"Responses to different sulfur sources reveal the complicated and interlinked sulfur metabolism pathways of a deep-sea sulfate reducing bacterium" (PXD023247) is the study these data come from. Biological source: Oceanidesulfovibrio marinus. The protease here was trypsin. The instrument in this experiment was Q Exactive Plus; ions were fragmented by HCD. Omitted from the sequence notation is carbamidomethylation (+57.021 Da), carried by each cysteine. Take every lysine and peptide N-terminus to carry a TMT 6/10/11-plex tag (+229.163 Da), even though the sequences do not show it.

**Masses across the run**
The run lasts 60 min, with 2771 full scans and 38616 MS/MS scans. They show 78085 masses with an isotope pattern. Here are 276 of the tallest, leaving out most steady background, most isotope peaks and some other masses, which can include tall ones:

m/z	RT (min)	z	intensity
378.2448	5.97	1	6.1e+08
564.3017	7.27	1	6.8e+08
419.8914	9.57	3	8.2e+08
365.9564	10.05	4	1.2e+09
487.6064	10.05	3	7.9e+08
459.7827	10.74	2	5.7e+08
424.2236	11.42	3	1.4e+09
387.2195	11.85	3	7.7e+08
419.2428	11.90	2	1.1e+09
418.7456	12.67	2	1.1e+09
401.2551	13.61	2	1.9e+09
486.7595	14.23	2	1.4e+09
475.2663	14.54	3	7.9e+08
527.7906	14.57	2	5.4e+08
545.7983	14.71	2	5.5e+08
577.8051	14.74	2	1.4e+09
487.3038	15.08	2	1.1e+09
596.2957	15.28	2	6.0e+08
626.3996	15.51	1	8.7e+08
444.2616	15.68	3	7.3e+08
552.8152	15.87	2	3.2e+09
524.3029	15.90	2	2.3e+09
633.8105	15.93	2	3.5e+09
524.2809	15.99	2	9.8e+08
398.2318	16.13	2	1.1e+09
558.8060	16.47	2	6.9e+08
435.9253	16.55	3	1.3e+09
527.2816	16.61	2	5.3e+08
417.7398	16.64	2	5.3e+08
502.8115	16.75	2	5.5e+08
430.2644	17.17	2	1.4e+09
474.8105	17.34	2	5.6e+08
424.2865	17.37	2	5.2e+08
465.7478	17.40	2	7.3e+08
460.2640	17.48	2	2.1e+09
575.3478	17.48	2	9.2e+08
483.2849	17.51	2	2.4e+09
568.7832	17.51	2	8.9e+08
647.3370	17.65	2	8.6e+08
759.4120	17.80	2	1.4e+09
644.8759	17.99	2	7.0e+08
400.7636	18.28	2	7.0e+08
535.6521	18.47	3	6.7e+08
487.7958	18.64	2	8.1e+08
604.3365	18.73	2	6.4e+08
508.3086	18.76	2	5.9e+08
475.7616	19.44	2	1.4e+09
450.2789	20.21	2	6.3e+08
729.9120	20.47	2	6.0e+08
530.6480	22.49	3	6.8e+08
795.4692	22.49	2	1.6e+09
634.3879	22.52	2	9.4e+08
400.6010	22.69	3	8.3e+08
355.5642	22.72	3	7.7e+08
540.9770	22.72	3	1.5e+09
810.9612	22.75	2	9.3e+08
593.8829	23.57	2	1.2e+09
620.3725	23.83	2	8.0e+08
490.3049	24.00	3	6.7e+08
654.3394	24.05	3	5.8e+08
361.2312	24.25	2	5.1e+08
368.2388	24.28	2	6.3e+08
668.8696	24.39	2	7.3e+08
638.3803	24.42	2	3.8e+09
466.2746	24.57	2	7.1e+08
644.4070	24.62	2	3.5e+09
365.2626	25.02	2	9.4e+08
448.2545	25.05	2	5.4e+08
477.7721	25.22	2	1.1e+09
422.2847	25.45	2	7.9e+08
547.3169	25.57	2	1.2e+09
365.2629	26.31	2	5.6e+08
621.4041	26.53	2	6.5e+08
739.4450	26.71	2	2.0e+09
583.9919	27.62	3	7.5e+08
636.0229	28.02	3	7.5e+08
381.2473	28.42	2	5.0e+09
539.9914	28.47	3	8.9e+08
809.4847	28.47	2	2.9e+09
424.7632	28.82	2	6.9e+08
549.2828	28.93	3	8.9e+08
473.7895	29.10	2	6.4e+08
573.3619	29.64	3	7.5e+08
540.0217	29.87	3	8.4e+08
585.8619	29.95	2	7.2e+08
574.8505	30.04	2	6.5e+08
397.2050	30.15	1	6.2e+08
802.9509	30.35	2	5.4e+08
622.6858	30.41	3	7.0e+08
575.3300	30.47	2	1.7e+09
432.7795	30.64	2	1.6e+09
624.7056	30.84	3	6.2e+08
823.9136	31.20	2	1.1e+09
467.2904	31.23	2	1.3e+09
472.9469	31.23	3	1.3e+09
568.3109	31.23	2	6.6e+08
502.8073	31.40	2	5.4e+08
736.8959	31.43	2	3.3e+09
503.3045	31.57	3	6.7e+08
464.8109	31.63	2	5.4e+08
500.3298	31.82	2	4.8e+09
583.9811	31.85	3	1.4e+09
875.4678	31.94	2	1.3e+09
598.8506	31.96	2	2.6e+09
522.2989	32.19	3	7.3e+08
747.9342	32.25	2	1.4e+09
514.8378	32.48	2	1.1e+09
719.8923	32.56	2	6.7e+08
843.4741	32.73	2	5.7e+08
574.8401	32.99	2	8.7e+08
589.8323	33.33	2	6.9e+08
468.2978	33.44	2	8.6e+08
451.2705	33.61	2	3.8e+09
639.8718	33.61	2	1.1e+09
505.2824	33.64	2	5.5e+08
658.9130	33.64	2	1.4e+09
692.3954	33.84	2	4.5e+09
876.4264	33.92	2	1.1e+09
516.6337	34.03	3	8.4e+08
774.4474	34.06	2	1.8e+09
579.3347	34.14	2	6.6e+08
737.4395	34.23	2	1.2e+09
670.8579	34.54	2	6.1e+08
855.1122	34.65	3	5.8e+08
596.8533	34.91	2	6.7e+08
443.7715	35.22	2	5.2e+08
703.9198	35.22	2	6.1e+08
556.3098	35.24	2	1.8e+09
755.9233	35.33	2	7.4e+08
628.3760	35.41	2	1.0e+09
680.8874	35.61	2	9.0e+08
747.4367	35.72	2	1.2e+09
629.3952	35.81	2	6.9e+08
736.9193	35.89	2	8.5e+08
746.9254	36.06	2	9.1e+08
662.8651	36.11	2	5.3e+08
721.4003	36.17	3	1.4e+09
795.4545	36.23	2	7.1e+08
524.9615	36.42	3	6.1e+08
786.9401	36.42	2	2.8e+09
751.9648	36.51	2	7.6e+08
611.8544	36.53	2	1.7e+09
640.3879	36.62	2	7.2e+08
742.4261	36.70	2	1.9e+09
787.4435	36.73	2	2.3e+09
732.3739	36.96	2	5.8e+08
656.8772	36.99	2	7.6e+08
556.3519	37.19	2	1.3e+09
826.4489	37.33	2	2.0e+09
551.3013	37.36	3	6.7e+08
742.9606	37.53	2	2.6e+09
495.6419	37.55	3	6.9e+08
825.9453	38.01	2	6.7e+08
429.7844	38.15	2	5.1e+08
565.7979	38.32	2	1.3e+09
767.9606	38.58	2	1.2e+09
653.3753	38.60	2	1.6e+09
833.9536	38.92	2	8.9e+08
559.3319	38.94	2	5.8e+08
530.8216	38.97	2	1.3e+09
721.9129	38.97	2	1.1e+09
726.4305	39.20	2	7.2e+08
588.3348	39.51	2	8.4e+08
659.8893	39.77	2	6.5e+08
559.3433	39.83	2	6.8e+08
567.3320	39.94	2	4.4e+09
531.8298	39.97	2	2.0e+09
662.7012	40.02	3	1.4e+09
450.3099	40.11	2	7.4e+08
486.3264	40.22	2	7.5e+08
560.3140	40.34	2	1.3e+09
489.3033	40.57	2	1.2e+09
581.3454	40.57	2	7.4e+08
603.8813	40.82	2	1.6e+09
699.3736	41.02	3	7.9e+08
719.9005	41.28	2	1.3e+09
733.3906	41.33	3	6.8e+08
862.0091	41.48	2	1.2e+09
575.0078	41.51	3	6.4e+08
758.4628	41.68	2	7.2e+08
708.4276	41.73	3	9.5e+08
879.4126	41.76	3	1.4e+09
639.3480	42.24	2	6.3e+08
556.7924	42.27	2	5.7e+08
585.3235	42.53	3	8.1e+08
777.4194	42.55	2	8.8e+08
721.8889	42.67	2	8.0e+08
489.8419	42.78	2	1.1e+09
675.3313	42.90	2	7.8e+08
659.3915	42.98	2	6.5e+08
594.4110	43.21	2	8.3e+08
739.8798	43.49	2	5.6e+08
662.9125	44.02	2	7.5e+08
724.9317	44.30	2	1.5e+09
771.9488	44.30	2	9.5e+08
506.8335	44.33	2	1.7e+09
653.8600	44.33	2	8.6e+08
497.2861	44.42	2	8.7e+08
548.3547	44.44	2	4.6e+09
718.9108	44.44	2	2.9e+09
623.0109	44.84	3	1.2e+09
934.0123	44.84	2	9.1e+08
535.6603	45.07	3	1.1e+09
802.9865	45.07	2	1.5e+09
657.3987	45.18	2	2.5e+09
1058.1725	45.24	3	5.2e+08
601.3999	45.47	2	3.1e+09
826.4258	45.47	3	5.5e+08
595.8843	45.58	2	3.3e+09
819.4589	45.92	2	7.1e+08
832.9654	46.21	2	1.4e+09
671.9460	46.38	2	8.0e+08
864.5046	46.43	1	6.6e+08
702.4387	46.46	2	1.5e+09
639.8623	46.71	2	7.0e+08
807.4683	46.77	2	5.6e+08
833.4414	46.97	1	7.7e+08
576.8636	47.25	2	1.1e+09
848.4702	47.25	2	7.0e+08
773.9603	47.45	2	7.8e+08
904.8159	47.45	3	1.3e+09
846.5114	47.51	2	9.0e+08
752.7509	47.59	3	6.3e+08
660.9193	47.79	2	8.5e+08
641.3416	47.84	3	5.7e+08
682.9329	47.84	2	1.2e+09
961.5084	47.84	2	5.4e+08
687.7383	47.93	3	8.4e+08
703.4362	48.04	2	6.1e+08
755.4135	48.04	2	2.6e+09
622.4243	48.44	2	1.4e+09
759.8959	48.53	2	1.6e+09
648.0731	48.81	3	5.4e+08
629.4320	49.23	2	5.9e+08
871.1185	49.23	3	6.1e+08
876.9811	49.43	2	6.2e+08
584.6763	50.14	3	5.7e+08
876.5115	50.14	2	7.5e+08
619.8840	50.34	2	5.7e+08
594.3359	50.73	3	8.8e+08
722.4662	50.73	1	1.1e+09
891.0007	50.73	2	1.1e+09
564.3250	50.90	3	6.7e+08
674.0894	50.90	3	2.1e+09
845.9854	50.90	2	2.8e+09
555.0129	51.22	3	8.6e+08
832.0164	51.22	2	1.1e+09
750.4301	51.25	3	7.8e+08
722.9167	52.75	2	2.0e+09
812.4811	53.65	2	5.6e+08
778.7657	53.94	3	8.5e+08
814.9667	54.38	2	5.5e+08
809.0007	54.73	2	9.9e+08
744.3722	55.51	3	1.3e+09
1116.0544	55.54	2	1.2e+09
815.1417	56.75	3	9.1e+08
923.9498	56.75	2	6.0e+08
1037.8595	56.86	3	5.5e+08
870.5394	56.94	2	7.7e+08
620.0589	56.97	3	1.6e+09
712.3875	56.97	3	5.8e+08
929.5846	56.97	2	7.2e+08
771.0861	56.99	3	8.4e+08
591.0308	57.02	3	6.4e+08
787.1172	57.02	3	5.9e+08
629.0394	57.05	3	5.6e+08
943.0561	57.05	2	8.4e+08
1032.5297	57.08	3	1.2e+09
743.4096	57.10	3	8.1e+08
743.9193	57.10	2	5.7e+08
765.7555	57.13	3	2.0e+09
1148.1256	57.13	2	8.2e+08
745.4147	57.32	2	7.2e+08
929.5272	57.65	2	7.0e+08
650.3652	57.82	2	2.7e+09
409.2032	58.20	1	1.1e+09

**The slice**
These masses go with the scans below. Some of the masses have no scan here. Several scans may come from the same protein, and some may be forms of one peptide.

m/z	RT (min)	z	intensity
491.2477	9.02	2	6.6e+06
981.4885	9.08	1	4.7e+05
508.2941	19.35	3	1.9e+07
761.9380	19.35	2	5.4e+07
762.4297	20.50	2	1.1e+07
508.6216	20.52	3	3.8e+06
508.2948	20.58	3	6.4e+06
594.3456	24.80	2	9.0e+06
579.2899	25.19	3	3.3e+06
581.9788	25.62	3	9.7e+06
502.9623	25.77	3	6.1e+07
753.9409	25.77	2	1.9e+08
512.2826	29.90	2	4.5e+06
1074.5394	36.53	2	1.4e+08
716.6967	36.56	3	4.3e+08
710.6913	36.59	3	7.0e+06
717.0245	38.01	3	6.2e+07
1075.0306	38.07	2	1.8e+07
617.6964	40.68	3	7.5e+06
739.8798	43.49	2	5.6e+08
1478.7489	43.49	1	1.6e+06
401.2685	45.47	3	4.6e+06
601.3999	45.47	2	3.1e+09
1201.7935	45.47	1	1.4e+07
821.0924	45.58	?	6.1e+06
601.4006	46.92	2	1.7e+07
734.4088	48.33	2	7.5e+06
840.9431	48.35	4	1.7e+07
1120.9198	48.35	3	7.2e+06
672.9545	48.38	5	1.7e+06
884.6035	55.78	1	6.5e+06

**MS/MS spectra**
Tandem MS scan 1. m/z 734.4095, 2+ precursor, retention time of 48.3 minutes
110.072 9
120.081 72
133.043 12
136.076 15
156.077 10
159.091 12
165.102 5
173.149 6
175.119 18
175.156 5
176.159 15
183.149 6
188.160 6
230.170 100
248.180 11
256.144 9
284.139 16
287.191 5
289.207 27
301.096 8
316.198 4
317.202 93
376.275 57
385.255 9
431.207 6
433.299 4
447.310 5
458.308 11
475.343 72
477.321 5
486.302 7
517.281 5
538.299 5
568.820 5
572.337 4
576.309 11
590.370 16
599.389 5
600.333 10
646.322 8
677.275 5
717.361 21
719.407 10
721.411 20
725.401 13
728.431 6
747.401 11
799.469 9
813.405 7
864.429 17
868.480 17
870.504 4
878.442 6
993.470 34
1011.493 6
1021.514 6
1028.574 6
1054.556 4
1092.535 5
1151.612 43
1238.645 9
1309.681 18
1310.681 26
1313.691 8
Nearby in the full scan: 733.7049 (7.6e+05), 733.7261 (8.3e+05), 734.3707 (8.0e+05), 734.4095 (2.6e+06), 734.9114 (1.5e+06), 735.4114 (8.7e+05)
First choice: SPWFMN(+0.98)VK (prob. 99%)
Source protein: 2Fe-2S iron-sulfur cluster binding domain-containing protein (E8L03_11880, A0ABX6NH41)
Annotation: immonium F at 120.081 | immonium W at 159.091 | cleaved tag at 230.170 | internal PW-CO at 256.144 | internal PW at 284.139 | a1 at 289.207 | b1 at 317.202 | y1 at 376.275 | internal PWF at 431.207 | y2 at 475.343 | a3 at 572.337 | y7++ at 576.309 | y3 at 590.370 | b3 at 600.333 | internal PWFMN(+0.98) at 677.275 | a4 at 719.407 | y4 at 721.411 | parent-H2O++ at 725.401 | b4 at 747.401 | y5 at 868.480 | b5 at 878.442 | b6 at 993.470 | y6 at 1054.556 | b7 at 1092.535 | y7 at 1151.612

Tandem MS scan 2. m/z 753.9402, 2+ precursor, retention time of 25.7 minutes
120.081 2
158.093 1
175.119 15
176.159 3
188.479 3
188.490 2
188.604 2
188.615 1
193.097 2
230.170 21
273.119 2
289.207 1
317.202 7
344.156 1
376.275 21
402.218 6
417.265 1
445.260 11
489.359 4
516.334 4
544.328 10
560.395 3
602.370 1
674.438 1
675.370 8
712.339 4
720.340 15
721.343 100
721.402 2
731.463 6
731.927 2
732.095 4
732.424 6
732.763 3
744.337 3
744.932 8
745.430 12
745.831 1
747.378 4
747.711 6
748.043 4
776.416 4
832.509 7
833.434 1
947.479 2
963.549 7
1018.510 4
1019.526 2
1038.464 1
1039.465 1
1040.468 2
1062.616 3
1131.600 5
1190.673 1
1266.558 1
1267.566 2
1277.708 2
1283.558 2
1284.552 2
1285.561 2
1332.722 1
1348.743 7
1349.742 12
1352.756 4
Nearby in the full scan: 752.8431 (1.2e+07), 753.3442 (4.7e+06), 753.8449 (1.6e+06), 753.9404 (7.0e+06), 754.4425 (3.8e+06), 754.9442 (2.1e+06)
First choice: SQVMTGNAIK (prob. 99%)
Source protein: 2Fe-2S iron-sulfur cluster binding domain-containing protein (E8L03_11880, A0ABX6NH41)
Annotation: cleaved tag at 230.170 | internal TGN at 273.119 | a1 at 289.207 | b1 at 317.202 | internal TGNA at 344.156 | y1 at 376.275 | a2 at 417.265 | b2 at 445.260 | y2 at 489.359 | a3 at 516.334 | b3 at 544.328 | y3 at 560.395 | y4 at 674.438 | b4 at 675.370 | y5 at 731.463 | parent-H2O++ at 744.932 | parent-NH3++ at 745.430 | b5 at 776.416 | y6 at 832.509 | b6 at 833.434 | b7 at 947.479 | y7 at 963.549 | b8 at 1018.510 | y8 at 1062.616 | b9 at 1131.600 | y9 at 1190.673

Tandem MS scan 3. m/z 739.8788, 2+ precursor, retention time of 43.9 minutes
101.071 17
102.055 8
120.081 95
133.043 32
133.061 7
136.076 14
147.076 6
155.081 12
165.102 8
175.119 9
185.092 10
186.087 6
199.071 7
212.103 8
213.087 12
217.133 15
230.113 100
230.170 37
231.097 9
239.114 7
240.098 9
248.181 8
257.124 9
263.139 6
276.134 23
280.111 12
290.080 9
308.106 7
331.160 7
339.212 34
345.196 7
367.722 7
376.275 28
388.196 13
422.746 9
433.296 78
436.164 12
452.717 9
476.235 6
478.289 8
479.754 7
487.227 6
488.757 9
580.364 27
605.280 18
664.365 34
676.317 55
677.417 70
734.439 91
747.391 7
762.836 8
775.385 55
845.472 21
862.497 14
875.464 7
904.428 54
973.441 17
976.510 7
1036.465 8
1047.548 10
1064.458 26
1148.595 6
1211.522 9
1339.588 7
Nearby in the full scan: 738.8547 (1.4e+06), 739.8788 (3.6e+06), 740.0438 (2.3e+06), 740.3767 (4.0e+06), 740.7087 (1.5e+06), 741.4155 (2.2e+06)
First choice: FTWPNTATTPN (prob. 99%)
Source protein: 2Fe-2S iron-sulfur cluster binding domain-containing protein (E8L03_11880, A0ABX6NH41)
Annotation: immonium F at 120.081 | y1 at 133.061 | y2-H2O at 212.103 | y2-NH3 at 213.087 | y2 at 230.113 | cleaved tag at 230.170 | y3 at 331.160 | b2 at 478.289 | b3 at 664.365 | b5 at 875.464 | b6 at 976.510 | b7 at 1047.548 | b8 at 1148.595

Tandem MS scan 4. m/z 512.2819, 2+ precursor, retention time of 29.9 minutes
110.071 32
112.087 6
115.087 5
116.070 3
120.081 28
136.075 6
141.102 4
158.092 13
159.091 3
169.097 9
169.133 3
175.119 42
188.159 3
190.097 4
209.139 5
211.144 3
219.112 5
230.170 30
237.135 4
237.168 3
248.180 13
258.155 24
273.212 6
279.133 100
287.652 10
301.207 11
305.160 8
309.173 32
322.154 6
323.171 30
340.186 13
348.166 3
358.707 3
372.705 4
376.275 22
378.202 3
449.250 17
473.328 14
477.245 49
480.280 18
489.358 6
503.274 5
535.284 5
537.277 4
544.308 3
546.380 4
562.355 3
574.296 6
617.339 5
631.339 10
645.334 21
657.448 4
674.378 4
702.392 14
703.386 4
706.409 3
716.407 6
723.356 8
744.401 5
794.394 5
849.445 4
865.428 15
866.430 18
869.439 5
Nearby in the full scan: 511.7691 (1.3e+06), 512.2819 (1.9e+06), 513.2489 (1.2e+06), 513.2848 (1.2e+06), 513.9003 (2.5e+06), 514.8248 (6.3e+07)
First choice: AWGSAFR (prob. 98%)
Source protein: 2Fe-2S iron-sulfur cluster binding domain-containing protein (E8L03_11880, A0ABX6NH41)
Annotation: immonium R-NH3 at 112.087 | immonium F at 120.081 | y1-NH3 at 158.092 | immonium W at 159.091 | y1 at 175.119 | cleaved tag at 230.170 | a1 at 273.212 | b1 at 301.207 | y2-NH3 at 305.160 | parent-H2O++ at 503.274 | y5 at 537.277 | b3 at 544.308 | b4 at 631.339 | y6 at 723.356 | b6 at 849.445

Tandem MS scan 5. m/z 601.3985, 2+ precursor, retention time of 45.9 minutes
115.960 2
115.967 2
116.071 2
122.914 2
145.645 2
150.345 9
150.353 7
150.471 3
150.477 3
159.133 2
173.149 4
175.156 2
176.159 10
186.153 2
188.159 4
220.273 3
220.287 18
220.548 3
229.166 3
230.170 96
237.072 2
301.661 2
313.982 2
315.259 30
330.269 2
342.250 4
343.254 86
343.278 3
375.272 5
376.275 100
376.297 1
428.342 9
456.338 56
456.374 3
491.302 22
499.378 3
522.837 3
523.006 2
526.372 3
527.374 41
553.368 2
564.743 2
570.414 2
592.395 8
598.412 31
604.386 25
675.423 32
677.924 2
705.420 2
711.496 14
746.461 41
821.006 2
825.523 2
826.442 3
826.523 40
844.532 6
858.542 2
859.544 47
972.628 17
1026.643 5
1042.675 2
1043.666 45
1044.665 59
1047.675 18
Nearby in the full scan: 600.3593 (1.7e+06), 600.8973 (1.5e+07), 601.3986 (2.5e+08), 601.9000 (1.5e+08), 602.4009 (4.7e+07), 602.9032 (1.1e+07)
First choice: LLAALDK (prob. 99%)
Source protein: 2Fe-2S iron-sulfur cluster binding domain-containing protein (E8L03_11880, A0ABX6NH41)
Annotation: cleaved tag at 230.170 | a1 at 315.259 | b1 at 343.254 | y1 at 376.275 | a2 at 428.342 | b2 at 456.338 | y2 at 491.302 | a3 at 499.378 | b3 at 527.374 | a4 at 570.414 | parent-H2O++ at 592.395 | b4 at 598.412 | y3 at 604.386 | y4 at 675.423 | b5 at 711.496 | y5 at 746.461 | b6 at 826.523 | y6 at 859.544

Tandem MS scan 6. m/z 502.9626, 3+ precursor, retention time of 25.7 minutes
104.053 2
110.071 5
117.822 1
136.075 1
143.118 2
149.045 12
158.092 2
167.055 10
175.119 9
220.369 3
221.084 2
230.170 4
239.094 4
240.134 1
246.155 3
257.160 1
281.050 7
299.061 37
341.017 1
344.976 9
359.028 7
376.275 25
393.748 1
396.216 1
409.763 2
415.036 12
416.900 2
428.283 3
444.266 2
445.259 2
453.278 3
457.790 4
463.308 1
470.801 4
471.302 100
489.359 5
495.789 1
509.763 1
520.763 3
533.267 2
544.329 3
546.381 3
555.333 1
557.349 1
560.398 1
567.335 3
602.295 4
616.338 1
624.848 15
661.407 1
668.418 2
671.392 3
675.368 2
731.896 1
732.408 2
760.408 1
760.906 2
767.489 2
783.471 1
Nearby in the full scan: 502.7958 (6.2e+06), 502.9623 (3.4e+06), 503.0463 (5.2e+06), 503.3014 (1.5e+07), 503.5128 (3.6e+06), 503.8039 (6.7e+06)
Same neutral mass as scan 2, at another charge and at about the same time. The peaks in common include scan 2's b2, b3, b4, y1, y2 and y3.
First choice: SQVMTGNAIK (prob. 90%)
Source protein: 2Fe-2S iron-sulfur cluster binding domain-containing protein (E8L03_11880, A0ABX6NH41)
Annotation: immonium M at 104.053 | cleaved tag at 230.170 | y1 at 376.275 | b2 at 445.259 | y2 at 489.359 | b3 at 544.329 | y3 at 560.398 | b4 at 675.368

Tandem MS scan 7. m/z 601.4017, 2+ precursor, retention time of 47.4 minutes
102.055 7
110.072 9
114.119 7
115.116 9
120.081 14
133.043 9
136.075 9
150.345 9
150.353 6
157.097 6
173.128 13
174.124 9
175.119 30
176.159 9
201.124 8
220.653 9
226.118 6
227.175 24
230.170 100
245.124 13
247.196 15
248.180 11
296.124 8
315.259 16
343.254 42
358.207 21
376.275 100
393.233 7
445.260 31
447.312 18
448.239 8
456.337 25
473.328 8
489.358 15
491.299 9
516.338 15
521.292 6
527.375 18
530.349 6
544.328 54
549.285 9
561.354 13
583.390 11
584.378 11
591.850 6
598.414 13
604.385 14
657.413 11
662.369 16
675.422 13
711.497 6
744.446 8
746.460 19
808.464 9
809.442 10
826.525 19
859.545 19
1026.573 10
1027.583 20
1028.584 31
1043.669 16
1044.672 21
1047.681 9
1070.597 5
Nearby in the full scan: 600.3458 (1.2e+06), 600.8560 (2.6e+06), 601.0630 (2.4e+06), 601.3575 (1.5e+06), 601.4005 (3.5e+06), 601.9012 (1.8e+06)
Same precursor as scan 5, but 2 min later. Shared peaks include scan 5's b5, b6, y1, y2, y3, y4, y5 and y6.
First choice: LLAALDK (prob. 99%)
Source protein: 2Fe-2S iron-sulfur cluster binding domain-containing protein (E8L03_11880, A0ABX6NH41)
Annotation: cleaved tag at 230.170 | a1 at 315.259 | b1 at 343.254 | y1 at 376.275 | b2 at 456.337 | y2 at 491.299 | b3 at 527.375 | b4 at 598.414 | y3 at 604.385 | y4-H2O at 657.413 | y4 at 675.422 | b5 at 711.497 | y5 at 746.460 | b6 at 826.525 | y6 at 859.545

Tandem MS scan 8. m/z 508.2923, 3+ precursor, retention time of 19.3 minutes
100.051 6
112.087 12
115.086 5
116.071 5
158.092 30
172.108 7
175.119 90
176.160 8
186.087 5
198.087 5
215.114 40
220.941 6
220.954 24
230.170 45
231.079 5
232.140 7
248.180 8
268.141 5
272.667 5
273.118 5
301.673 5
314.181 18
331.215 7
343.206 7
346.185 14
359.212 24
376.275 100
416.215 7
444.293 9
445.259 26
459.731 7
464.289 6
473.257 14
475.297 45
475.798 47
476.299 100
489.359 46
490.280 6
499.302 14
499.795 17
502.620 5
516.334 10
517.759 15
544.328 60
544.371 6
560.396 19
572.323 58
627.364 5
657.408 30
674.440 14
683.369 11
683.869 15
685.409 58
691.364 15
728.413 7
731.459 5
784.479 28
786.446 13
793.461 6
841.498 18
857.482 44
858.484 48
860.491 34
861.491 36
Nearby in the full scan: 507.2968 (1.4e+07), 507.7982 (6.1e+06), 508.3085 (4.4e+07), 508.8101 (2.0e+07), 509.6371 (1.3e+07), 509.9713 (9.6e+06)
Against scan 6, the neutral mass is about 15.99 Da heavier. Recurring here: that scan's b2, b3, y1, y2 and y3. Shifted by that mass: scan 6's b4 to 691.364.
First choice: SQVM(+15.99)TGNAIK (prob. 99%)
Source protein: 2Fe-2S iron-sulfur cluster binding domain-containing protein (E8L03_11880, A0ABX6NH41)
Annotation: cleaved tag at 230.170 | internal TGN at 273.118 | y1 at 376.275 | b2 at 445.259 | y2 at 489.359 | y7++ at 490.280 | parent-NH3+++ at 502.620 | a3 at 516.334 | b3 at 544.328 | y3 at 560.396 | b4-CH4SO at 627.364 | y4-NH3 at 657.408 | y4 at 674.440 | b4 at 691.364 | b5-CH4SO at 728.413 | y5 at 731.459
Likely interfering peptide: ENVIVGR [z=2] - y1 at 175.119 | y2 at 232.140 | y4 at 444.293 | b2 at 473.257 | b3 at 572.323 | b4 at 685.409 | b5 at 784.479 | b6 at 841.498

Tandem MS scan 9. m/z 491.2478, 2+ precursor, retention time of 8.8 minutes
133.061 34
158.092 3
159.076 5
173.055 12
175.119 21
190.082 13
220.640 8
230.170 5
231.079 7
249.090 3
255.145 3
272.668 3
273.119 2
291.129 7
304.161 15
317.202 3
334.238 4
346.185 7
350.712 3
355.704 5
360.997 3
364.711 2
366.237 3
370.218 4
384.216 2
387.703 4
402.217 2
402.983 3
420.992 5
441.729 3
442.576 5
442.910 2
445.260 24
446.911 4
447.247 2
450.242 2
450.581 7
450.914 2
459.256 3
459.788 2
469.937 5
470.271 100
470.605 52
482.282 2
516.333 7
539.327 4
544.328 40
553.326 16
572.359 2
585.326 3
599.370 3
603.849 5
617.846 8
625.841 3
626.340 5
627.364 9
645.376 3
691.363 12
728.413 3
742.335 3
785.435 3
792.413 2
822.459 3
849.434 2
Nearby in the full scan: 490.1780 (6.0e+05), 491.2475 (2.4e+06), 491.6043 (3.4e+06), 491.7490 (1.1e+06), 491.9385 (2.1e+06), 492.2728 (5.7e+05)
Against scan 8, this peptide measures about 541.37 Da lighter. Recurring here: scan 8's b2, b3 and b4. Shifted by that mass: that scan's y4 to 133.061 (y1 here), y5 to 190.082 (y2 here).
First choice: SQVM(+15.99)TGN (prob. 99%)
Source protein: 2Fe-2S iron-sulfur cluster binding domain-containing protein (E8L03_11880, A0ABX6NH41)
Annotation: y1 at 133.061 | y2-NH3 at 173.055 | y2 at 190.082 | cleaved tag at 230.170 | y3-H2O at 273.119 | y3 at 291.129 | b1 at 317.202 | b2 at 445.260 | a3 at 516.333 | b3 at 544.328 | b4-CH4SO at 627.364 | b4 at 691.363 | b5-CH4SO at 728.413 | b6-CH4SO at 785.435 | b5 at 792.413 | b6 at 849.434

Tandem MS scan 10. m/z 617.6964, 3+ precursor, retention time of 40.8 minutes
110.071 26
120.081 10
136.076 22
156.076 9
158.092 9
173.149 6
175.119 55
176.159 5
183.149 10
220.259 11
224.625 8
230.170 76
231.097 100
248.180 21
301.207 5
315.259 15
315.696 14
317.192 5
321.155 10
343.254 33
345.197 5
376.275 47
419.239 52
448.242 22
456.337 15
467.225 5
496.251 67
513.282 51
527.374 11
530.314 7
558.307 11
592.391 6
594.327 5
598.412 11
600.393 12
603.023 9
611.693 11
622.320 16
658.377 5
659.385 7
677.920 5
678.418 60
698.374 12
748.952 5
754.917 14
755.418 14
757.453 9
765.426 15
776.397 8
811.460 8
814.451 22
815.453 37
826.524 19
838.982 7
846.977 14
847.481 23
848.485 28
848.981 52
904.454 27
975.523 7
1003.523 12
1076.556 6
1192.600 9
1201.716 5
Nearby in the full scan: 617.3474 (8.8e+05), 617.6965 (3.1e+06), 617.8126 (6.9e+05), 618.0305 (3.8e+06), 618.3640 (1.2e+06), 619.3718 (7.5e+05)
Relative to scan 7, the neutral mass is about 649.28 Da heavier. The peaks in common include scan 7's b1, b2, b3, b4 and b6.
First choice: LLAALDKGDGTYR (prob. 99%)
Source protein: 2Fe-2S iron-sulfur cluster binding domain-containing protein (E8L03_11880, A0ABX6NH41)
Annotation: immonium Y at 136.076 | y1-NH3 at 158.092 | y1 at 175.119 | cleaved tag at 230.170 | a1 at 315.259 | y2-NH3 at 321.155 | b1 at 343.254 | b2 at 456.337 | y4 at 496.251 | y7++ at 513.282 | b3 at 527.374 | internal DKG at 530.314 | b7++ at 592.391 | b4 at 598.412 | parent-H2O+++ at 611.693 | b9++ at 678.418 | y11++ at 698.374 | y12++ at 754.917 | y12++ iso1 at 755.418 | b11++ at 757.453 | b6 at 826.524 | b12++ at 838.982

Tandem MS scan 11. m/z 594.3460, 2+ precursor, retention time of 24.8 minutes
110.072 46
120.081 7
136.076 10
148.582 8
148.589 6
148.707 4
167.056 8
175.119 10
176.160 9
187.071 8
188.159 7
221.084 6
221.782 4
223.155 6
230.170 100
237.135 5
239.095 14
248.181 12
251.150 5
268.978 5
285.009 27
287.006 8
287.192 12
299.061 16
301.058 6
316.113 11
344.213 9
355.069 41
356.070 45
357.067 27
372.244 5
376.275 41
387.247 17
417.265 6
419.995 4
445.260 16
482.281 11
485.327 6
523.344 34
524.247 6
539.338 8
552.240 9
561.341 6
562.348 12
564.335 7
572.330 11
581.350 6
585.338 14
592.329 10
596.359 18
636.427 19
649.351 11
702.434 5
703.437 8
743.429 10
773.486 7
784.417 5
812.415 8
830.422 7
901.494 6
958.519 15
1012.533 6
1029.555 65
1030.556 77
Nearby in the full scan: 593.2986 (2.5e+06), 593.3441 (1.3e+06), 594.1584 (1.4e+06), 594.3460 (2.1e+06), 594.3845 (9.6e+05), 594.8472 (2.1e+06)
First choice: GGTFGYK (prob. 99%)
Source protein: 2Fe-2S iron-sulfur cluster binding domain-containing protein (E8L03_11880, A0ABX6NH41)
Annotation: immonium F at 120.081 | immonium Y at 136.076 | cleaved tag at 230.170 | b1 at 287.192 | b2 at 344.213 | y1 at 376.275 | a3 at 417.265 | b3 at 445.260 | y2 at 539.338 | a4 at 564.335 | parent-H2O++ at 585.338 | b4 at 592.329 | y3 at 596.359 | b5 at 649.351 | y4 at 743.429 | a6 at 784.417 | b6 at 812.415 | y6 at 901.494

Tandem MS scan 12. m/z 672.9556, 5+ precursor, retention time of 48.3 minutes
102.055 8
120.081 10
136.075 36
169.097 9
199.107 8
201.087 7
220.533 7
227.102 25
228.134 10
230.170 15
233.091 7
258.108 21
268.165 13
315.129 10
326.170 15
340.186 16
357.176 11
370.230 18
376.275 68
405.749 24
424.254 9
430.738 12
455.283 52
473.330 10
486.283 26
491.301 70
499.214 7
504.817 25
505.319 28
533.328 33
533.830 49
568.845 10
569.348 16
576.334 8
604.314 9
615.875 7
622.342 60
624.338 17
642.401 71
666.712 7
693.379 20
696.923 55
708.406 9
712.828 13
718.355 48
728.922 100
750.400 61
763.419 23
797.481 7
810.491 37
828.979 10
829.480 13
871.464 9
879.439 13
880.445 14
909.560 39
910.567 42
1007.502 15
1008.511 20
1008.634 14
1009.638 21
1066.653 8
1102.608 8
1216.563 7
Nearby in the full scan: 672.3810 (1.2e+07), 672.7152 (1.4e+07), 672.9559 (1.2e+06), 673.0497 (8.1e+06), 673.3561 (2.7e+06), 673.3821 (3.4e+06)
First choice: EGSTNPTGQDPEVYSLPEM(+15.99)IDILRPK (prob. 90%)
Source protein: 2Fe-2S iron-sulfur cluster binding domain-containing protein (E8L03_11880, A0ABX6NH41)
Annotation: immonium E at 102.055 | immonium Y at 136.075 | cleaved tag at 230.170 | internal PEV at 326.170 | internal LPE at 340.186 | y1 at 376.275 | internal IDIL at 455.283 | y2 at 473.330 | y10+++ at 486.283 | internal PTGQD at 499.214 | b4 at 604.314 | y8++ at 615.875 | y10-CH4SO++ at 696.923 | b5 at 718.355 | y10++ at 728.922 | y12++ at 828.979 | y12++ iso1 at 829.480 | b10 at 1216.563
Likely interfering peptide: ELGIPAVVGAEGAMDK [z=3] - y2 at 491.301 | y3 at 622.342 | b4 at 642.401 | y4 at 693.379 | y5 at 750.400 | b6 at 810.491 | y6 at 879.439 | b7 at 909.560 | y8 at 1007.502 | b8 at 1008.634

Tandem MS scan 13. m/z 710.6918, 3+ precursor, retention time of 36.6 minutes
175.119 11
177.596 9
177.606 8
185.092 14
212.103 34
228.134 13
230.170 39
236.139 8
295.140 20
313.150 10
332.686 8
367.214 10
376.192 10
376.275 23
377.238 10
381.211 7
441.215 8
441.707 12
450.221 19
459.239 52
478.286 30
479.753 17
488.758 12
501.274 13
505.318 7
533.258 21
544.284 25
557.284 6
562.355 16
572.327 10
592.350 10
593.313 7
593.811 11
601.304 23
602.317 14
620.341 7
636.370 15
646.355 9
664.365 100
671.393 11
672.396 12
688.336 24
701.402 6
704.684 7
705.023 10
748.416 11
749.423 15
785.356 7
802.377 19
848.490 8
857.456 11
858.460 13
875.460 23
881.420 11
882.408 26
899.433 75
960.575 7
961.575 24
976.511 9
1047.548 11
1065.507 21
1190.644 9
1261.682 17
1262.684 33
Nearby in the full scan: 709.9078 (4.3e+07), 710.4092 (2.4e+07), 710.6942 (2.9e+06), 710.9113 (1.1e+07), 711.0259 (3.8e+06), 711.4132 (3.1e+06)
First choice: unassigned

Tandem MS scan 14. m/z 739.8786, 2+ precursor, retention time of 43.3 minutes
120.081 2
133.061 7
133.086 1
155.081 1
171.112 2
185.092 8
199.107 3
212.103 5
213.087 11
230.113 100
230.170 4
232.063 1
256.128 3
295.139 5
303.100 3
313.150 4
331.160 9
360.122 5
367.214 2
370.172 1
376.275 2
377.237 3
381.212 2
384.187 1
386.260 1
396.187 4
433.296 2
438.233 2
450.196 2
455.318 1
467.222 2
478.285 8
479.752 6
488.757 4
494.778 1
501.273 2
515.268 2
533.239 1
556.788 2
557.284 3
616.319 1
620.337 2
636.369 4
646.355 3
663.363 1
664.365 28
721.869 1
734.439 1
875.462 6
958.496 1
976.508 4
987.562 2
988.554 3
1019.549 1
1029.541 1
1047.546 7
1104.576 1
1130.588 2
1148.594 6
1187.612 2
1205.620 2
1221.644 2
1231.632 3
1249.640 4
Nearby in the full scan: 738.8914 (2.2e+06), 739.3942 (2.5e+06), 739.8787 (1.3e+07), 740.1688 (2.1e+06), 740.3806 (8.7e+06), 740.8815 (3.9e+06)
The same precursor as scan 3. Shared peaks include scan 3's b3, b5, b6, b7, b8, y1, y2 and y3.
First choice: FTWPNTATTPN (prob. 99%)
Source protein: 2Fe-2S iron-sulfur cluster binding domain-containing protein (E8L03_11880, A0ABX6NH41)
Annotation: immonium F at 120.081 | y1 at 133.061 | internal TP-CO at 171.112 | internal TP at 199.107 | y2-H2O at 212.103 | y2-NH3 at 213.087 | y2 at 230.113 | cleaved tag at 230.170 | y3-H2O at 313.150 | y3 at 331.160 | b1 at 377.237 | internal PNTA at 384.187 | b2 at 478.285 | a3 at 636.369 | b3-H2O at 646.355 | b3 at 664.365 | b5 at 875.462 | b6-H2O at 958.496 | b6 at 976.508 | a7 at 1019.549 | b7-H2O at 1029.541 | b7 at 1047.546 | b8-H2O at 1130.588 | b8 at 1148.594 | a9 at 1221.644 | b9-H2O at 1231.632 | b9 at 1249.640

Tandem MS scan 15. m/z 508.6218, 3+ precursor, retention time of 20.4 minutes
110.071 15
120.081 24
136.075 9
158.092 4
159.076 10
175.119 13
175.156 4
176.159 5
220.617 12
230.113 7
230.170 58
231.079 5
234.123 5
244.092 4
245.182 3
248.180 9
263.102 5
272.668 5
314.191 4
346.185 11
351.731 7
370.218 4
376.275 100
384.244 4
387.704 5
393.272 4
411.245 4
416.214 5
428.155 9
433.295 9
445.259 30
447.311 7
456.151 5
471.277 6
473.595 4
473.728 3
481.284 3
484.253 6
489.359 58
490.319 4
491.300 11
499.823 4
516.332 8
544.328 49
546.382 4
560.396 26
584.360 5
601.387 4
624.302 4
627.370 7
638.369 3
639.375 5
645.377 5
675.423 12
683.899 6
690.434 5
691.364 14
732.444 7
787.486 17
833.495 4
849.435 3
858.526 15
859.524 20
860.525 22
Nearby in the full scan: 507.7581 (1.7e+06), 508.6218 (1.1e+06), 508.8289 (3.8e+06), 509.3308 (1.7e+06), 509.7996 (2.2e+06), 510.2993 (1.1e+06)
Compared with scan 8, this peptide measures about 0.99 Da heavier. Shared peaks include scan 8's b2, b3, b4, y1, y2 and y3. Moved by the same mass: that scan's y4 to 675.423, y5 to 732.444.
First choice: SQVM(+15.99)TGN(+0.98)AIK (prob. 99%)
Source protein: 2Fe-2S iron-sulfur cluster binding domain-containing protein (E8L03_11880, A0ABX6NH41)
Annotation: internal TG at 159.076 | cleaved tag at 230.170 | internal GN(+0.98)A at 244.092 | y2++ at 245.182 | y1 at 376.275 | b2 at 445.259 | y2 at 489.359 | a3 at 516.332 | b3 at 544.328 | y3 at 560.396 | b4-CH4SO at 627.370 | y4 at 675.423 | b4 at 691.364 | y5 at 732.444 | y6 at 833.495 | b6 at 849.435

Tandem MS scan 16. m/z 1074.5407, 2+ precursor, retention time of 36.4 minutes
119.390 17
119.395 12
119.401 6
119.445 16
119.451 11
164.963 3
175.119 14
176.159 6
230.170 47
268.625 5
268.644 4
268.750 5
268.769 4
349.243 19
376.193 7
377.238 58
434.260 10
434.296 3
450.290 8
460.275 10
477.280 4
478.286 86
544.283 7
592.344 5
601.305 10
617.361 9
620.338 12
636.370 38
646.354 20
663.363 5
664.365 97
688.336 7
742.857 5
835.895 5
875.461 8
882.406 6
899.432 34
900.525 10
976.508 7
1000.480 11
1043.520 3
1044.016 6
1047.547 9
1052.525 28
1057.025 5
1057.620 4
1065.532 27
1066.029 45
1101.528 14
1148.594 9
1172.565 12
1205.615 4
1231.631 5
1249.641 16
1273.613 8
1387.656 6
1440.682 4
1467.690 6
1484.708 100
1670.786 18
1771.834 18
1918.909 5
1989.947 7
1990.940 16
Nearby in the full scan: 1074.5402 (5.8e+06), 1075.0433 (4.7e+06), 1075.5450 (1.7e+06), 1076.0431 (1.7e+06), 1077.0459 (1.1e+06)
Relative to scan 3, this peptide measures about 669.32 Da heavier. Recurring here: that scan's b2, b3, b5, b6, b7 and b8. Moved by the same mass: scan 3's y2 to 899.432 (y10 here), y3 to 1000.480 (y11 here).
First choice: FTWPNTATTPNSGPAGGSR (prob. 99%)
Source protein: 2Fe-2S iron-sulfur cluster binding domain-containing protein (E8L03_11880, A0ABX6NH41)
Annotation: y1 at 175.119 | cleaved tag at 230.170 | a1 at 349.243 | y4 at 376.193 | b1 at 377.238 | a2 at 450.290 | b2-H2O at 460.275 | b2 at 478.286 | y6 at 544.283 | y7 at 601.305 | a3 at 636.370 | b3-H2O at 646.354 | b3 at 664.365 | y8 at 688.336 | y16++ at 742.857 | y17++ at 835.895 | b5 at 875.461 | y10-NH3 at 882.406 | y10 at 899.432 | b6 at 976.508 | y11 at 1000.480 | b7 at 1047.547 | parent-H2O++ at 1065.532 | parent-NH3++ at 1066.029 | y12 at 1101.528 | b8 at 1148.594 | y13 at 1172.565 | b9-H2O at 1231.631 | b9 at 1249.641 | y14 at 1273.613 | y15 at 1387.656 | y16-NH3 at 1467.690 | y16 at 1484.708 | y17 at 1670.786 | y18 at 1771.834

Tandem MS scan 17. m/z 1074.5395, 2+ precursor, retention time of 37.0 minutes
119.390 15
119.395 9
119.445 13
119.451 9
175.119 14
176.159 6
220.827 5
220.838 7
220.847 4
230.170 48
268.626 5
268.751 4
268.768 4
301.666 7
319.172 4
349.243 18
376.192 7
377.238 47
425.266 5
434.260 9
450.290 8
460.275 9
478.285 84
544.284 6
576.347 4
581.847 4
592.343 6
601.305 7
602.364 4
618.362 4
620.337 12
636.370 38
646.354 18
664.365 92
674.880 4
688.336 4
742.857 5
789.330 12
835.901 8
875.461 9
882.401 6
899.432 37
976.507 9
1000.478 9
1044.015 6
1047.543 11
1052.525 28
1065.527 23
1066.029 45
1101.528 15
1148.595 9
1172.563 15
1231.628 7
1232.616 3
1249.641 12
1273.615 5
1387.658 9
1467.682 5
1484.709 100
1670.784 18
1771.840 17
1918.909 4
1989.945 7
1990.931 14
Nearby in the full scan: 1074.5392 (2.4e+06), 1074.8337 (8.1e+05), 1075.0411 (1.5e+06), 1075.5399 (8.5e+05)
Same precursor as scan 16. The peaks in common include scan 16's y13, y14, y15, y16, y16++, y17, y17++ and y18.
First choice: FTWPNTATTPNSGPAGGSR (prob. 99%)
Source protein: 2Fe-2S iron-sulfur cluster binding domain-containing protein (E8L03_11880, A0ABX6NH41)
Annotation: y1 at 175.119 | cleaved tag at 230.170 | y3 at 319.172 | a1 at 349.243 | y4 at 376.192 | b1 at 377.238 | a2 at 450.290 | b2-H2O at 460.275 | b2 at 478.285 | y6 at 544.284 | y7 at 601.305 | a3 at 636.370 | b3-H2O at 646.354 | b3 at 664.365 | y8 at 688.336 | y16++ at 742.857 | y17++ at 835.901 | b5 at 875.461 | y10-NH3 at 882.401 | y10 at 899.432 | b6 at 976.507 | y11 at 1000.478 | b7 at 1047.543 | parent-H2O++ at 1065.527 | parent-NH3++ at 1066.029 | y12 at 1101.528 | b8 at 1148.595 | y13 at 1172.563 | b9-H2O at 1231.628 | b9-NH3 at 1232.616 | b9 at 1249.641 | y14 at 1273.615 | y15 at 1387.658 | y16-NH3 at 1467.682 | y16 at 1484.709 | y17 at 1670.784 | y18 at 1771.840

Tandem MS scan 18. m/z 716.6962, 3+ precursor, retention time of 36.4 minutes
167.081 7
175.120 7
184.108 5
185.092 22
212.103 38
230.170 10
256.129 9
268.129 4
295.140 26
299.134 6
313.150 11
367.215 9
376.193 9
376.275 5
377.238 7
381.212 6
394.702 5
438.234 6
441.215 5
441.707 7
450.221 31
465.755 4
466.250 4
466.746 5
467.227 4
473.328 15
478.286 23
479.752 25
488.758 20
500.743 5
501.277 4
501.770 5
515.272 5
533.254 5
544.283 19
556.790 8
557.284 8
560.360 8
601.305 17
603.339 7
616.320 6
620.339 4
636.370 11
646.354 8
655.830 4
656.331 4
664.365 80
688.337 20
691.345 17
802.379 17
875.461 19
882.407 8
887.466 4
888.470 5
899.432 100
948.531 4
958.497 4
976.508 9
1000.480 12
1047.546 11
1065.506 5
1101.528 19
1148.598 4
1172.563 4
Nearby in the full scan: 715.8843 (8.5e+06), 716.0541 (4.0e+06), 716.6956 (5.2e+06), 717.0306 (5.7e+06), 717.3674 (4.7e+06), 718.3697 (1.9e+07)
Same neutral mass as scan 16, at another charge and at about the same time. Recurring here: that scan's y4, y6, y7, y8, y10, y11, y12 and y13.
First choice: FTWPNTATTPNSGPAGGSR (prob. 99%)
Source protein: 2Fe-2S iron-sulfur cluster binding domain-containing protein (E8L03_11880, A0ABX6NH41)
Annotation: y1 at 175.120 | internal PN-CO at 184.108 | internal PN at 212.103 | cleaved tag at 230.170 | internal PNT-H2O at 295.140 | internal PNS at 299.134 | internal PNT at 313.150 | y4 at 376.193 | b1 at 377.238 | y10-H2O++ at 441.215 | y10-NH3++ at 441.707 | y10++ at 450.221 | b2 at 478.286 | y11++ at 500.743 | y6 at 544.283 | y7 at 601.305 | a3 at 636.370 | b3-H2O at 646.354 | b3 at 664.365 | y8 at 688.337 | y9 at 802.379 | b5 at 875.461 | y10-NH3 at 882.407 | y10 at 899.432 | b6-H2O at 958.497 | b6 at 976.508 | y11 at 1000.480 | b7 at 1047.546 | y12 at 1101.528 | b8 at 1148.598 | y13 at 1172.563

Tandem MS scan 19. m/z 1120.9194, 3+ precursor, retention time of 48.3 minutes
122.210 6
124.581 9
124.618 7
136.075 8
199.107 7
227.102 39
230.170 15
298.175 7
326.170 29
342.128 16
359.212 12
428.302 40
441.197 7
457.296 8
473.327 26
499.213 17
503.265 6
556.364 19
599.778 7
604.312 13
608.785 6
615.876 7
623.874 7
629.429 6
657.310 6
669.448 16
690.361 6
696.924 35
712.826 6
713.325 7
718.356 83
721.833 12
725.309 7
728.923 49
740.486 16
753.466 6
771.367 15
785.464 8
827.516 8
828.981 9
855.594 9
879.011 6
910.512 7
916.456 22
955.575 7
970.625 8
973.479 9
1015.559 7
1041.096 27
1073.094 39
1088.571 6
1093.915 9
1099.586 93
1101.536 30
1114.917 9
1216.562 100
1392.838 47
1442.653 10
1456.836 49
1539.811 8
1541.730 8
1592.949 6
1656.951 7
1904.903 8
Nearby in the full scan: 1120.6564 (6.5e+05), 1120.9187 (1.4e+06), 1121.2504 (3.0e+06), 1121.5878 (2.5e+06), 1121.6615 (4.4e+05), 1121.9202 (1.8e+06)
The same neutral mass as scan 12, in a different charge state and at about the same time. The peaks in common include scan 12's b4, b5, b10, y2, y8++, y10++ and y12++.
First choice: EGSTNPTGQDPEVYSLPEM(+15.99)IDILRPK (prob. 99%)
Source protein: 2Fe-2S iron-sulfur cluster binding domain-containing protein (E8L03_11880, A0ABX6NH41)
Annotation: immonium Y at 136.075 | internal PT at 199.107 | internal PE at 227.102 | cleaved tag at 230.170 | internal SLP at 298.175 | internal PEV at 326.170 | internal DPE at 342.128 | b1 at 359.212 | y5++ at 428.302 | internal DPEV at 441.197 | y2 at 473.327 | internal PTGQD at 499.213 | b3 at 503.265 | b4 at 604.312 | y8++ at 615.876 | y3 at 629.429 | a5 at 690.361 | y10-CH4SO++ at 696.924 | b5 at 718.356 | y10++ at 728.923 | y11-CH4SO++ at 753.466 | y11++ at 785.464 | y12++ at 828.981 | y5 at 855.594 | y13++ at 910.512 | b7 at 916.456 | y6 at 970.625 | b8 at 973.479 | y15-H2O++ at 1015.559 | y16-CH4SO++ at 1041.096 | y16++ at 1073.094 | parent-CH4SO+++ at 1099.586 | b9 at 1101.536 | parent-H2O+++ at 1114.917 | b10 at 1216.562 | y10-CH4SO at 1392.838 | b12 at 1442.653 | y10 at 1456.836 | b13 at 1541.730 | y12-CH4SO at 1592.949 | y12 at 1656.951 | b16 at 1904.903

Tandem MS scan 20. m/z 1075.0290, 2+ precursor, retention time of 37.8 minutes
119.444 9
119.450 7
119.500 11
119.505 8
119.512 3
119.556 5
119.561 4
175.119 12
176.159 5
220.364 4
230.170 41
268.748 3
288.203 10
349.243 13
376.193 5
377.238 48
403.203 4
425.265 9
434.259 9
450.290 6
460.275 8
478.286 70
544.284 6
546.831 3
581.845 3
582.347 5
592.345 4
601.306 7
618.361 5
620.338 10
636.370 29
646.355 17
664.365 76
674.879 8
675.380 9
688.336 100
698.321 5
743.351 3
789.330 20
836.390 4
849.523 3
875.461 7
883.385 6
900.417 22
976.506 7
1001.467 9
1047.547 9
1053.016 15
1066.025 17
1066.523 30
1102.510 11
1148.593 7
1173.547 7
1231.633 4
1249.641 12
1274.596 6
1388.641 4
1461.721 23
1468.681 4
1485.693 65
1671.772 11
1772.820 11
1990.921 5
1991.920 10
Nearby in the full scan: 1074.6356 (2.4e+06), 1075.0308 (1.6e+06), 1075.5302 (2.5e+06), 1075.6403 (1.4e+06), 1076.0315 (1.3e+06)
Compared with scan 16, the neutral mass is about 0.98 Da heavier. Shared peaks include scan 16's b7, b8, b9, y1, y4, y6, y7 and y8. Shifted by that mass: scan 16's y10 to 900.417, y11 to 1001.467, y12 to 1102.510, y13 to 1173.547, y14 to 1274.596.
First choice: FTWPNTATTPN(+0.98)SGPAGGSR (prob. 99%)
Source protein: 2Fe-2S iron-sulfur cluster binding domain-containing protein (E8L03_11880, A0ABX6NH41)
Annotation: y1 at 175.119 | cleaved tag at 230.170 | a1 at 349.243 | y4 at 376.193 | b1 at 377.238 | a2 at 450.290 | b2-H2O at 460.275 | b2 at 478.286 | y6 at 544.284 | y7 at 601.306 | a3 at 636.370 | b3-H2O at 646.355 | b3 at 664.365 | y8 at 688.336 | y16++ at 743.351 | y17++ at 836.390 | b5 at 875.461 | y10-NH3 at 883.385 | y10 at 900.417 | b6 at 976.506 | y11 at 1001.467 | b7 at 1047.547 | parent-H2O++ at 1066.025 | parent-NH3++ at 1066.523 | y12 at 1102.510 | b8 at 1148.593 | y13 at 1173.547 | b9-H2O at 1231.633 | b9 at 1249.641 | y14 at 1274.596 | y15 at 1388.641 | b11 at 1461.721 | y16 at 1485.693 | y17 at 1671.772 | y18 at 1772.820

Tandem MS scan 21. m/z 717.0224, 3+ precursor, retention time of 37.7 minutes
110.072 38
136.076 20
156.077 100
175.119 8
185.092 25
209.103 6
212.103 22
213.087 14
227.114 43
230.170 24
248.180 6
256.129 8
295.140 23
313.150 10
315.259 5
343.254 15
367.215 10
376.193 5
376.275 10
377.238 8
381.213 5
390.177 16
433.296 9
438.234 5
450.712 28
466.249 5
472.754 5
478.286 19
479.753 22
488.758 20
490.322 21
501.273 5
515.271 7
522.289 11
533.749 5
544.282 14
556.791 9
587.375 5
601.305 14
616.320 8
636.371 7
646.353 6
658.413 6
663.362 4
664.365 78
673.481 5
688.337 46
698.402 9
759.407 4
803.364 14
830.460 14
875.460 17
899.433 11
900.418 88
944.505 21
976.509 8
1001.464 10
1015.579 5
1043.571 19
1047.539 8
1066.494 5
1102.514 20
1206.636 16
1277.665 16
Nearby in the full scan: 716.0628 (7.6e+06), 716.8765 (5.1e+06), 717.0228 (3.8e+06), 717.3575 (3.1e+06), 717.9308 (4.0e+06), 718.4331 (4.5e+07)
Same neutral mass as scan 20, in a different charge state and at about the same time. Recurring here: scan 20's y1, y4, y6, y7, y8, y10, y11 and y12.
First choice: FTWPNTATTPN(+0.98)SGPAGGSR (prob. 99%)
Source protein: 2Fe-2S iron-sulfur cluster binding domain-containing protein (E8L03_11880, A0ABX6NH41)
Annotation: y1 at 175.119 | cleaved tag at 230.170 | internal PNT-H2O at 295.140 | internal PNT at 313.150 | y4 at 376.193 | b1 at 377.238 | y10++ at 450.712 | b2 at 478.286 | y6 at 544.282 | y7 at 601.305 | a3 at 636.371 | b3-H2O at 646.353 | b3 at 664.365 | y8 at 688.337 | y9 at 803.364 | b5 at 875.460 | y10 at 900.418 | b6 at 976.509 | y11 at 1001.464 | b7 at 1047.539 | y12 at 1102.514

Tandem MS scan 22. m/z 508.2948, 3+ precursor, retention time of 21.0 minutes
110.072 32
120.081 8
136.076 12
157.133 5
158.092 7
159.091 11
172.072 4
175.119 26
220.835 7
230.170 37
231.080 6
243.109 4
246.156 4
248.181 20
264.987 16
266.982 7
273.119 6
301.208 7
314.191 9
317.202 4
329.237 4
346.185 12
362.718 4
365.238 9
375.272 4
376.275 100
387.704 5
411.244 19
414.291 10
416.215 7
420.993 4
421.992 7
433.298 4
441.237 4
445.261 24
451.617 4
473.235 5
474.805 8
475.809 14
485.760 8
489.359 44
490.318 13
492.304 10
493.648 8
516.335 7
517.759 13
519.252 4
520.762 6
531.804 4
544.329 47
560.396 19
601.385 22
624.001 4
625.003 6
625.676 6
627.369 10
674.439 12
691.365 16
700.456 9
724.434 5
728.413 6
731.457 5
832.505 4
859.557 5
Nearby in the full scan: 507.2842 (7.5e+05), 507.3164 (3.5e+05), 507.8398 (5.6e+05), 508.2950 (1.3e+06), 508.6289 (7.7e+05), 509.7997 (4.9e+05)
The same precursor as scan 8, but 2 min later. Shared peaks include scan 8's b2, b3, b4, y1, y2, y3, y4 and y5.
First choice: SQVM(+15.99)TGNAIK (prob. 99%)
Source protein: 2Fe-2S iron-sulfur cluster binding domain-containing protein (E8L03_11880, A0ABX6NH41)
Annotation: cleaved tag at 230.170 | internal GNA at 243.109 | internal TGN at 273.119 | b1 at 317.202 | y1 at 376.275 | b2 at 445.261 | y2 at 489.359 | a3 at 516.335 | b3 at 544.329 | y3 at 560.396 | b4-CH4SO at 627.369 | y4 at 674.439 | b4 at 691.365 | b5-CH4SO at 728.413 | y5 at 731.457 | y6 at 832.505

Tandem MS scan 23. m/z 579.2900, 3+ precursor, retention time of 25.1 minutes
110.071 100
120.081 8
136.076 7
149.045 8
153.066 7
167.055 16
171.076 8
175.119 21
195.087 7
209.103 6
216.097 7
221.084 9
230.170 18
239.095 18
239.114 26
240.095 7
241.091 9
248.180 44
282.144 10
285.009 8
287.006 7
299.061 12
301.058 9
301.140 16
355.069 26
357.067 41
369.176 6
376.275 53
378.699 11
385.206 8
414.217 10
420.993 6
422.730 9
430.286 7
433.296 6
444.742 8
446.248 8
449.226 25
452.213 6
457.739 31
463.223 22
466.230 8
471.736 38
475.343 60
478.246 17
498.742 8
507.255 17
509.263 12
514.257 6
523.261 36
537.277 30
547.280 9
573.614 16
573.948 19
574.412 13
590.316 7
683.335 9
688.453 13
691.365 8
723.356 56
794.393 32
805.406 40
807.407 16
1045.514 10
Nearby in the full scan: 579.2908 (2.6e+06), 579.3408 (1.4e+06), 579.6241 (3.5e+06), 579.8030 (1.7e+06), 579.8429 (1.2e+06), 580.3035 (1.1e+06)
Against scan 4, this peptide measures about 712.30 Da heavier. The peaks in common include that scan's y1, y5 and y6.
First choice: TVCTNHAWGSAFR (prob. 99%)
Source protein: 2Fe-2S iron-sulfur cluster binding domain-containing protein (E8L03_11880, A0ABX6NH41)
Annotation: immonium H at 110.071 | immonium F at 120.081 | y1 at 175.119 | internal HA at 209.103 | internal TN at 216.097 | cleaved tag at 230.170 | b2 at 430.286 | y8++ at 466.230 | b6++ at 471.736 | b7-NH3++ at 498.742 | b7++ at 507.255 | y5 at 537.277 | parent-NH3+++ at 573.614 | parent-NH3+++ iso1 at 573.948 | b3 at 590.316 | b4 at 691.365 | y6 at 723.356 | y7 at 794.393 | b5 at 805.406

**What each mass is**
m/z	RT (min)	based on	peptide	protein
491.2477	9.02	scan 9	SQVM(+15.99)TGN	2Fe-2S iron-sulfur cluster binding domain-containing protein (A0ABX6NH41)
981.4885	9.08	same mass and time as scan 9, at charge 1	SQVM(+15.99)TGN	2Fe-2S iron-sulfur cluster binding domain-containing protein (A0ABX6NH41)
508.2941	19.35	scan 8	SQVM(+15.99)TGNAIK	2Fe-2S iron-sulfur cluster binding domain-containing protein (A0ABX6NH41)
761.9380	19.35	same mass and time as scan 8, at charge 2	SQVM(+15.99)TGNAIK	2Fe-2S iron-sulfur cluster binding domain-containing protein (A0ABX6NH41)
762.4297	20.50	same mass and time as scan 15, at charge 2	SQVM(+15.99)TGN(+0.98)AIK	2Fe-2S iron-sulfur cluster binding domain-containing protein (A0ABX6NH41)
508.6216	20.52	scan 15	SQVM(+15.99)TGN(+0.98)AIK	2Fe-2S iron-sulfur cluster binding domain-containing protein (A0ABX6NH41)
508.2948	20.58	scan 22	SQVM(+15.99)TGNAIK	2Fe-2S iron-sulfur cluster binding domain-containing protein (A0ABX6NH41)
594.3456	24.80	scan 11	GGTFGYK	2Fe-2S iron-sulfur cluster binding domain-containing protein (A0ABX6NH41)
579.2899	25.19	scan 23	TVCTNHAWGSAFR	2Fe-2S iron-sulfur cluster binding domain-containing protein (A0ABX6NH41)
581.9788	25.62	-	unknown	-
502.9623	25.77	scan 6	SQVMTGNAIK	2Fe-2S iron-sulfur cluster binding domain-containing protein (A0ABX6NH41)
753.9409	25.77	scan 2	SQVMTGNAIK	2Fe-2S iron-sulfur cluster binding domain-containing protein (A0ABX6NH41)
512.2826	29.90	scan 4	AWGSAFR	2Fe-2S iron-sulfur cluster binding domain-containing protein (A0ABX6NH41)
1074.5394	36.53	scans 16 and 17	FTWPNTATTPNSGPAGGSR	2Fe-2S iron-sulfur cluster binding domain-containing protein (A0ABX6NH41)
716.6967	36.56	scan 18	FTWPNTATTPNSGPAGGSR	2Fe-2S iron-sulfur cluster binding domain-containing protein (A0ABX6NH41)
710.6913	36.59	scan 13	unknown	-
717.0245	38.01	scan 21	FTWPNTATTPN(+0.98)SGPAGGSR	2Fe-2S iron-sulfur cluster binding domain-containing protein (A0ABX6NH41)
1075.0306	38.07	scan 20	FTWPNTATTPN(+0.98)SGPAGGSR	2Fe-2S iron-sulfur cluster binding domain-containing protein (A0ABX6NH41)
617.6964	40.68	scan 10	LLAALDKGDGTYR	2Fe-2S iron-sulfur cluster binding domain-containing protein (A0ABX6NH41)
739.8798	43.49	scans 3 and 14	FTWPNTATTPN	2Fe-2S iron-sulfur cluster binding domain-containing protein (A0ABX6NH41)
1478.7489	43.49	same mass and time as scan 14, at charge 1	FTWPNTATTPN	2Fe-2S iron-sulfur cluster binding domain-containing protein (A0ABX6NH41)
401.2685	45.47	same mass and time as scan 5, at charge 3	LLAALDK	2Fe-2S iron-sulfur cluster binding domain-containing protein (A0ABX6NH41)
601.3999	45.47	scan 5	LLAALDK	2Fe-2S iron-sulfur cluster binding domain-containing protein (A0ABX6NH41)
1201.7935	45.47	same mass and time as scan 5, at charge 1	LLAALDK	2Fe-2S iron-sulfur cluster binding domain-containing protein (A0ABX6NH41)
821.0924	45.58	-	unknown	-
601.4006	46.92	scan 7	LLAALDK	2Fe-2S iron-sulfur cluster binding domain-containing protein (A0ABX6NH41)
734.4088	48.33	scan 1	SPWFMN(+0.98)VK	2Fe-2S iron-sulfur cluster binding domain-containing protein (A0ABX6NH41)
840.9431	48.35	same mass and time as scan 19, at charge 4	EGSTNPTGQDPEVYSLPEM(+15.99)IDILRPK	2Fe-2S iron-sulfur cluster binding domain-containing protein (A0ABX6NH41)
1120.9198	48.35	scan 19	EGSTNPTGQDPEVYSLPEM(+15.99)IDILRPK	2Fe-2S iron-sulfur cluster binding domain-containing protein (A0ABX6NH41)
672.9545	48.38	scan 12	EGSTNPTGQDPEVYSLPEM(+15.99)IDILRPK	2Fe-2S iron-sulfur cluster binding domain-containing protein (A0ABX6NH41)
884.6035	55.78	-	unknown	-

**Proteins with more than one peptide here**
- Scans 1, 2, 3, 4, 5, 6, 7, 8, 9, 10, 11, 12, 14, 15, 16, 17, 18, 19, 20, 21, 22 and 23: 11 peptides of 2Fe-2S iron-sulfur cluster binding domain-containing protein (E8L03_11880, A0ABX6NH41). These scans cover residues 418-424, 461-468, 521-533, 570-595, 681-709 and 715-727 of its 907 residues.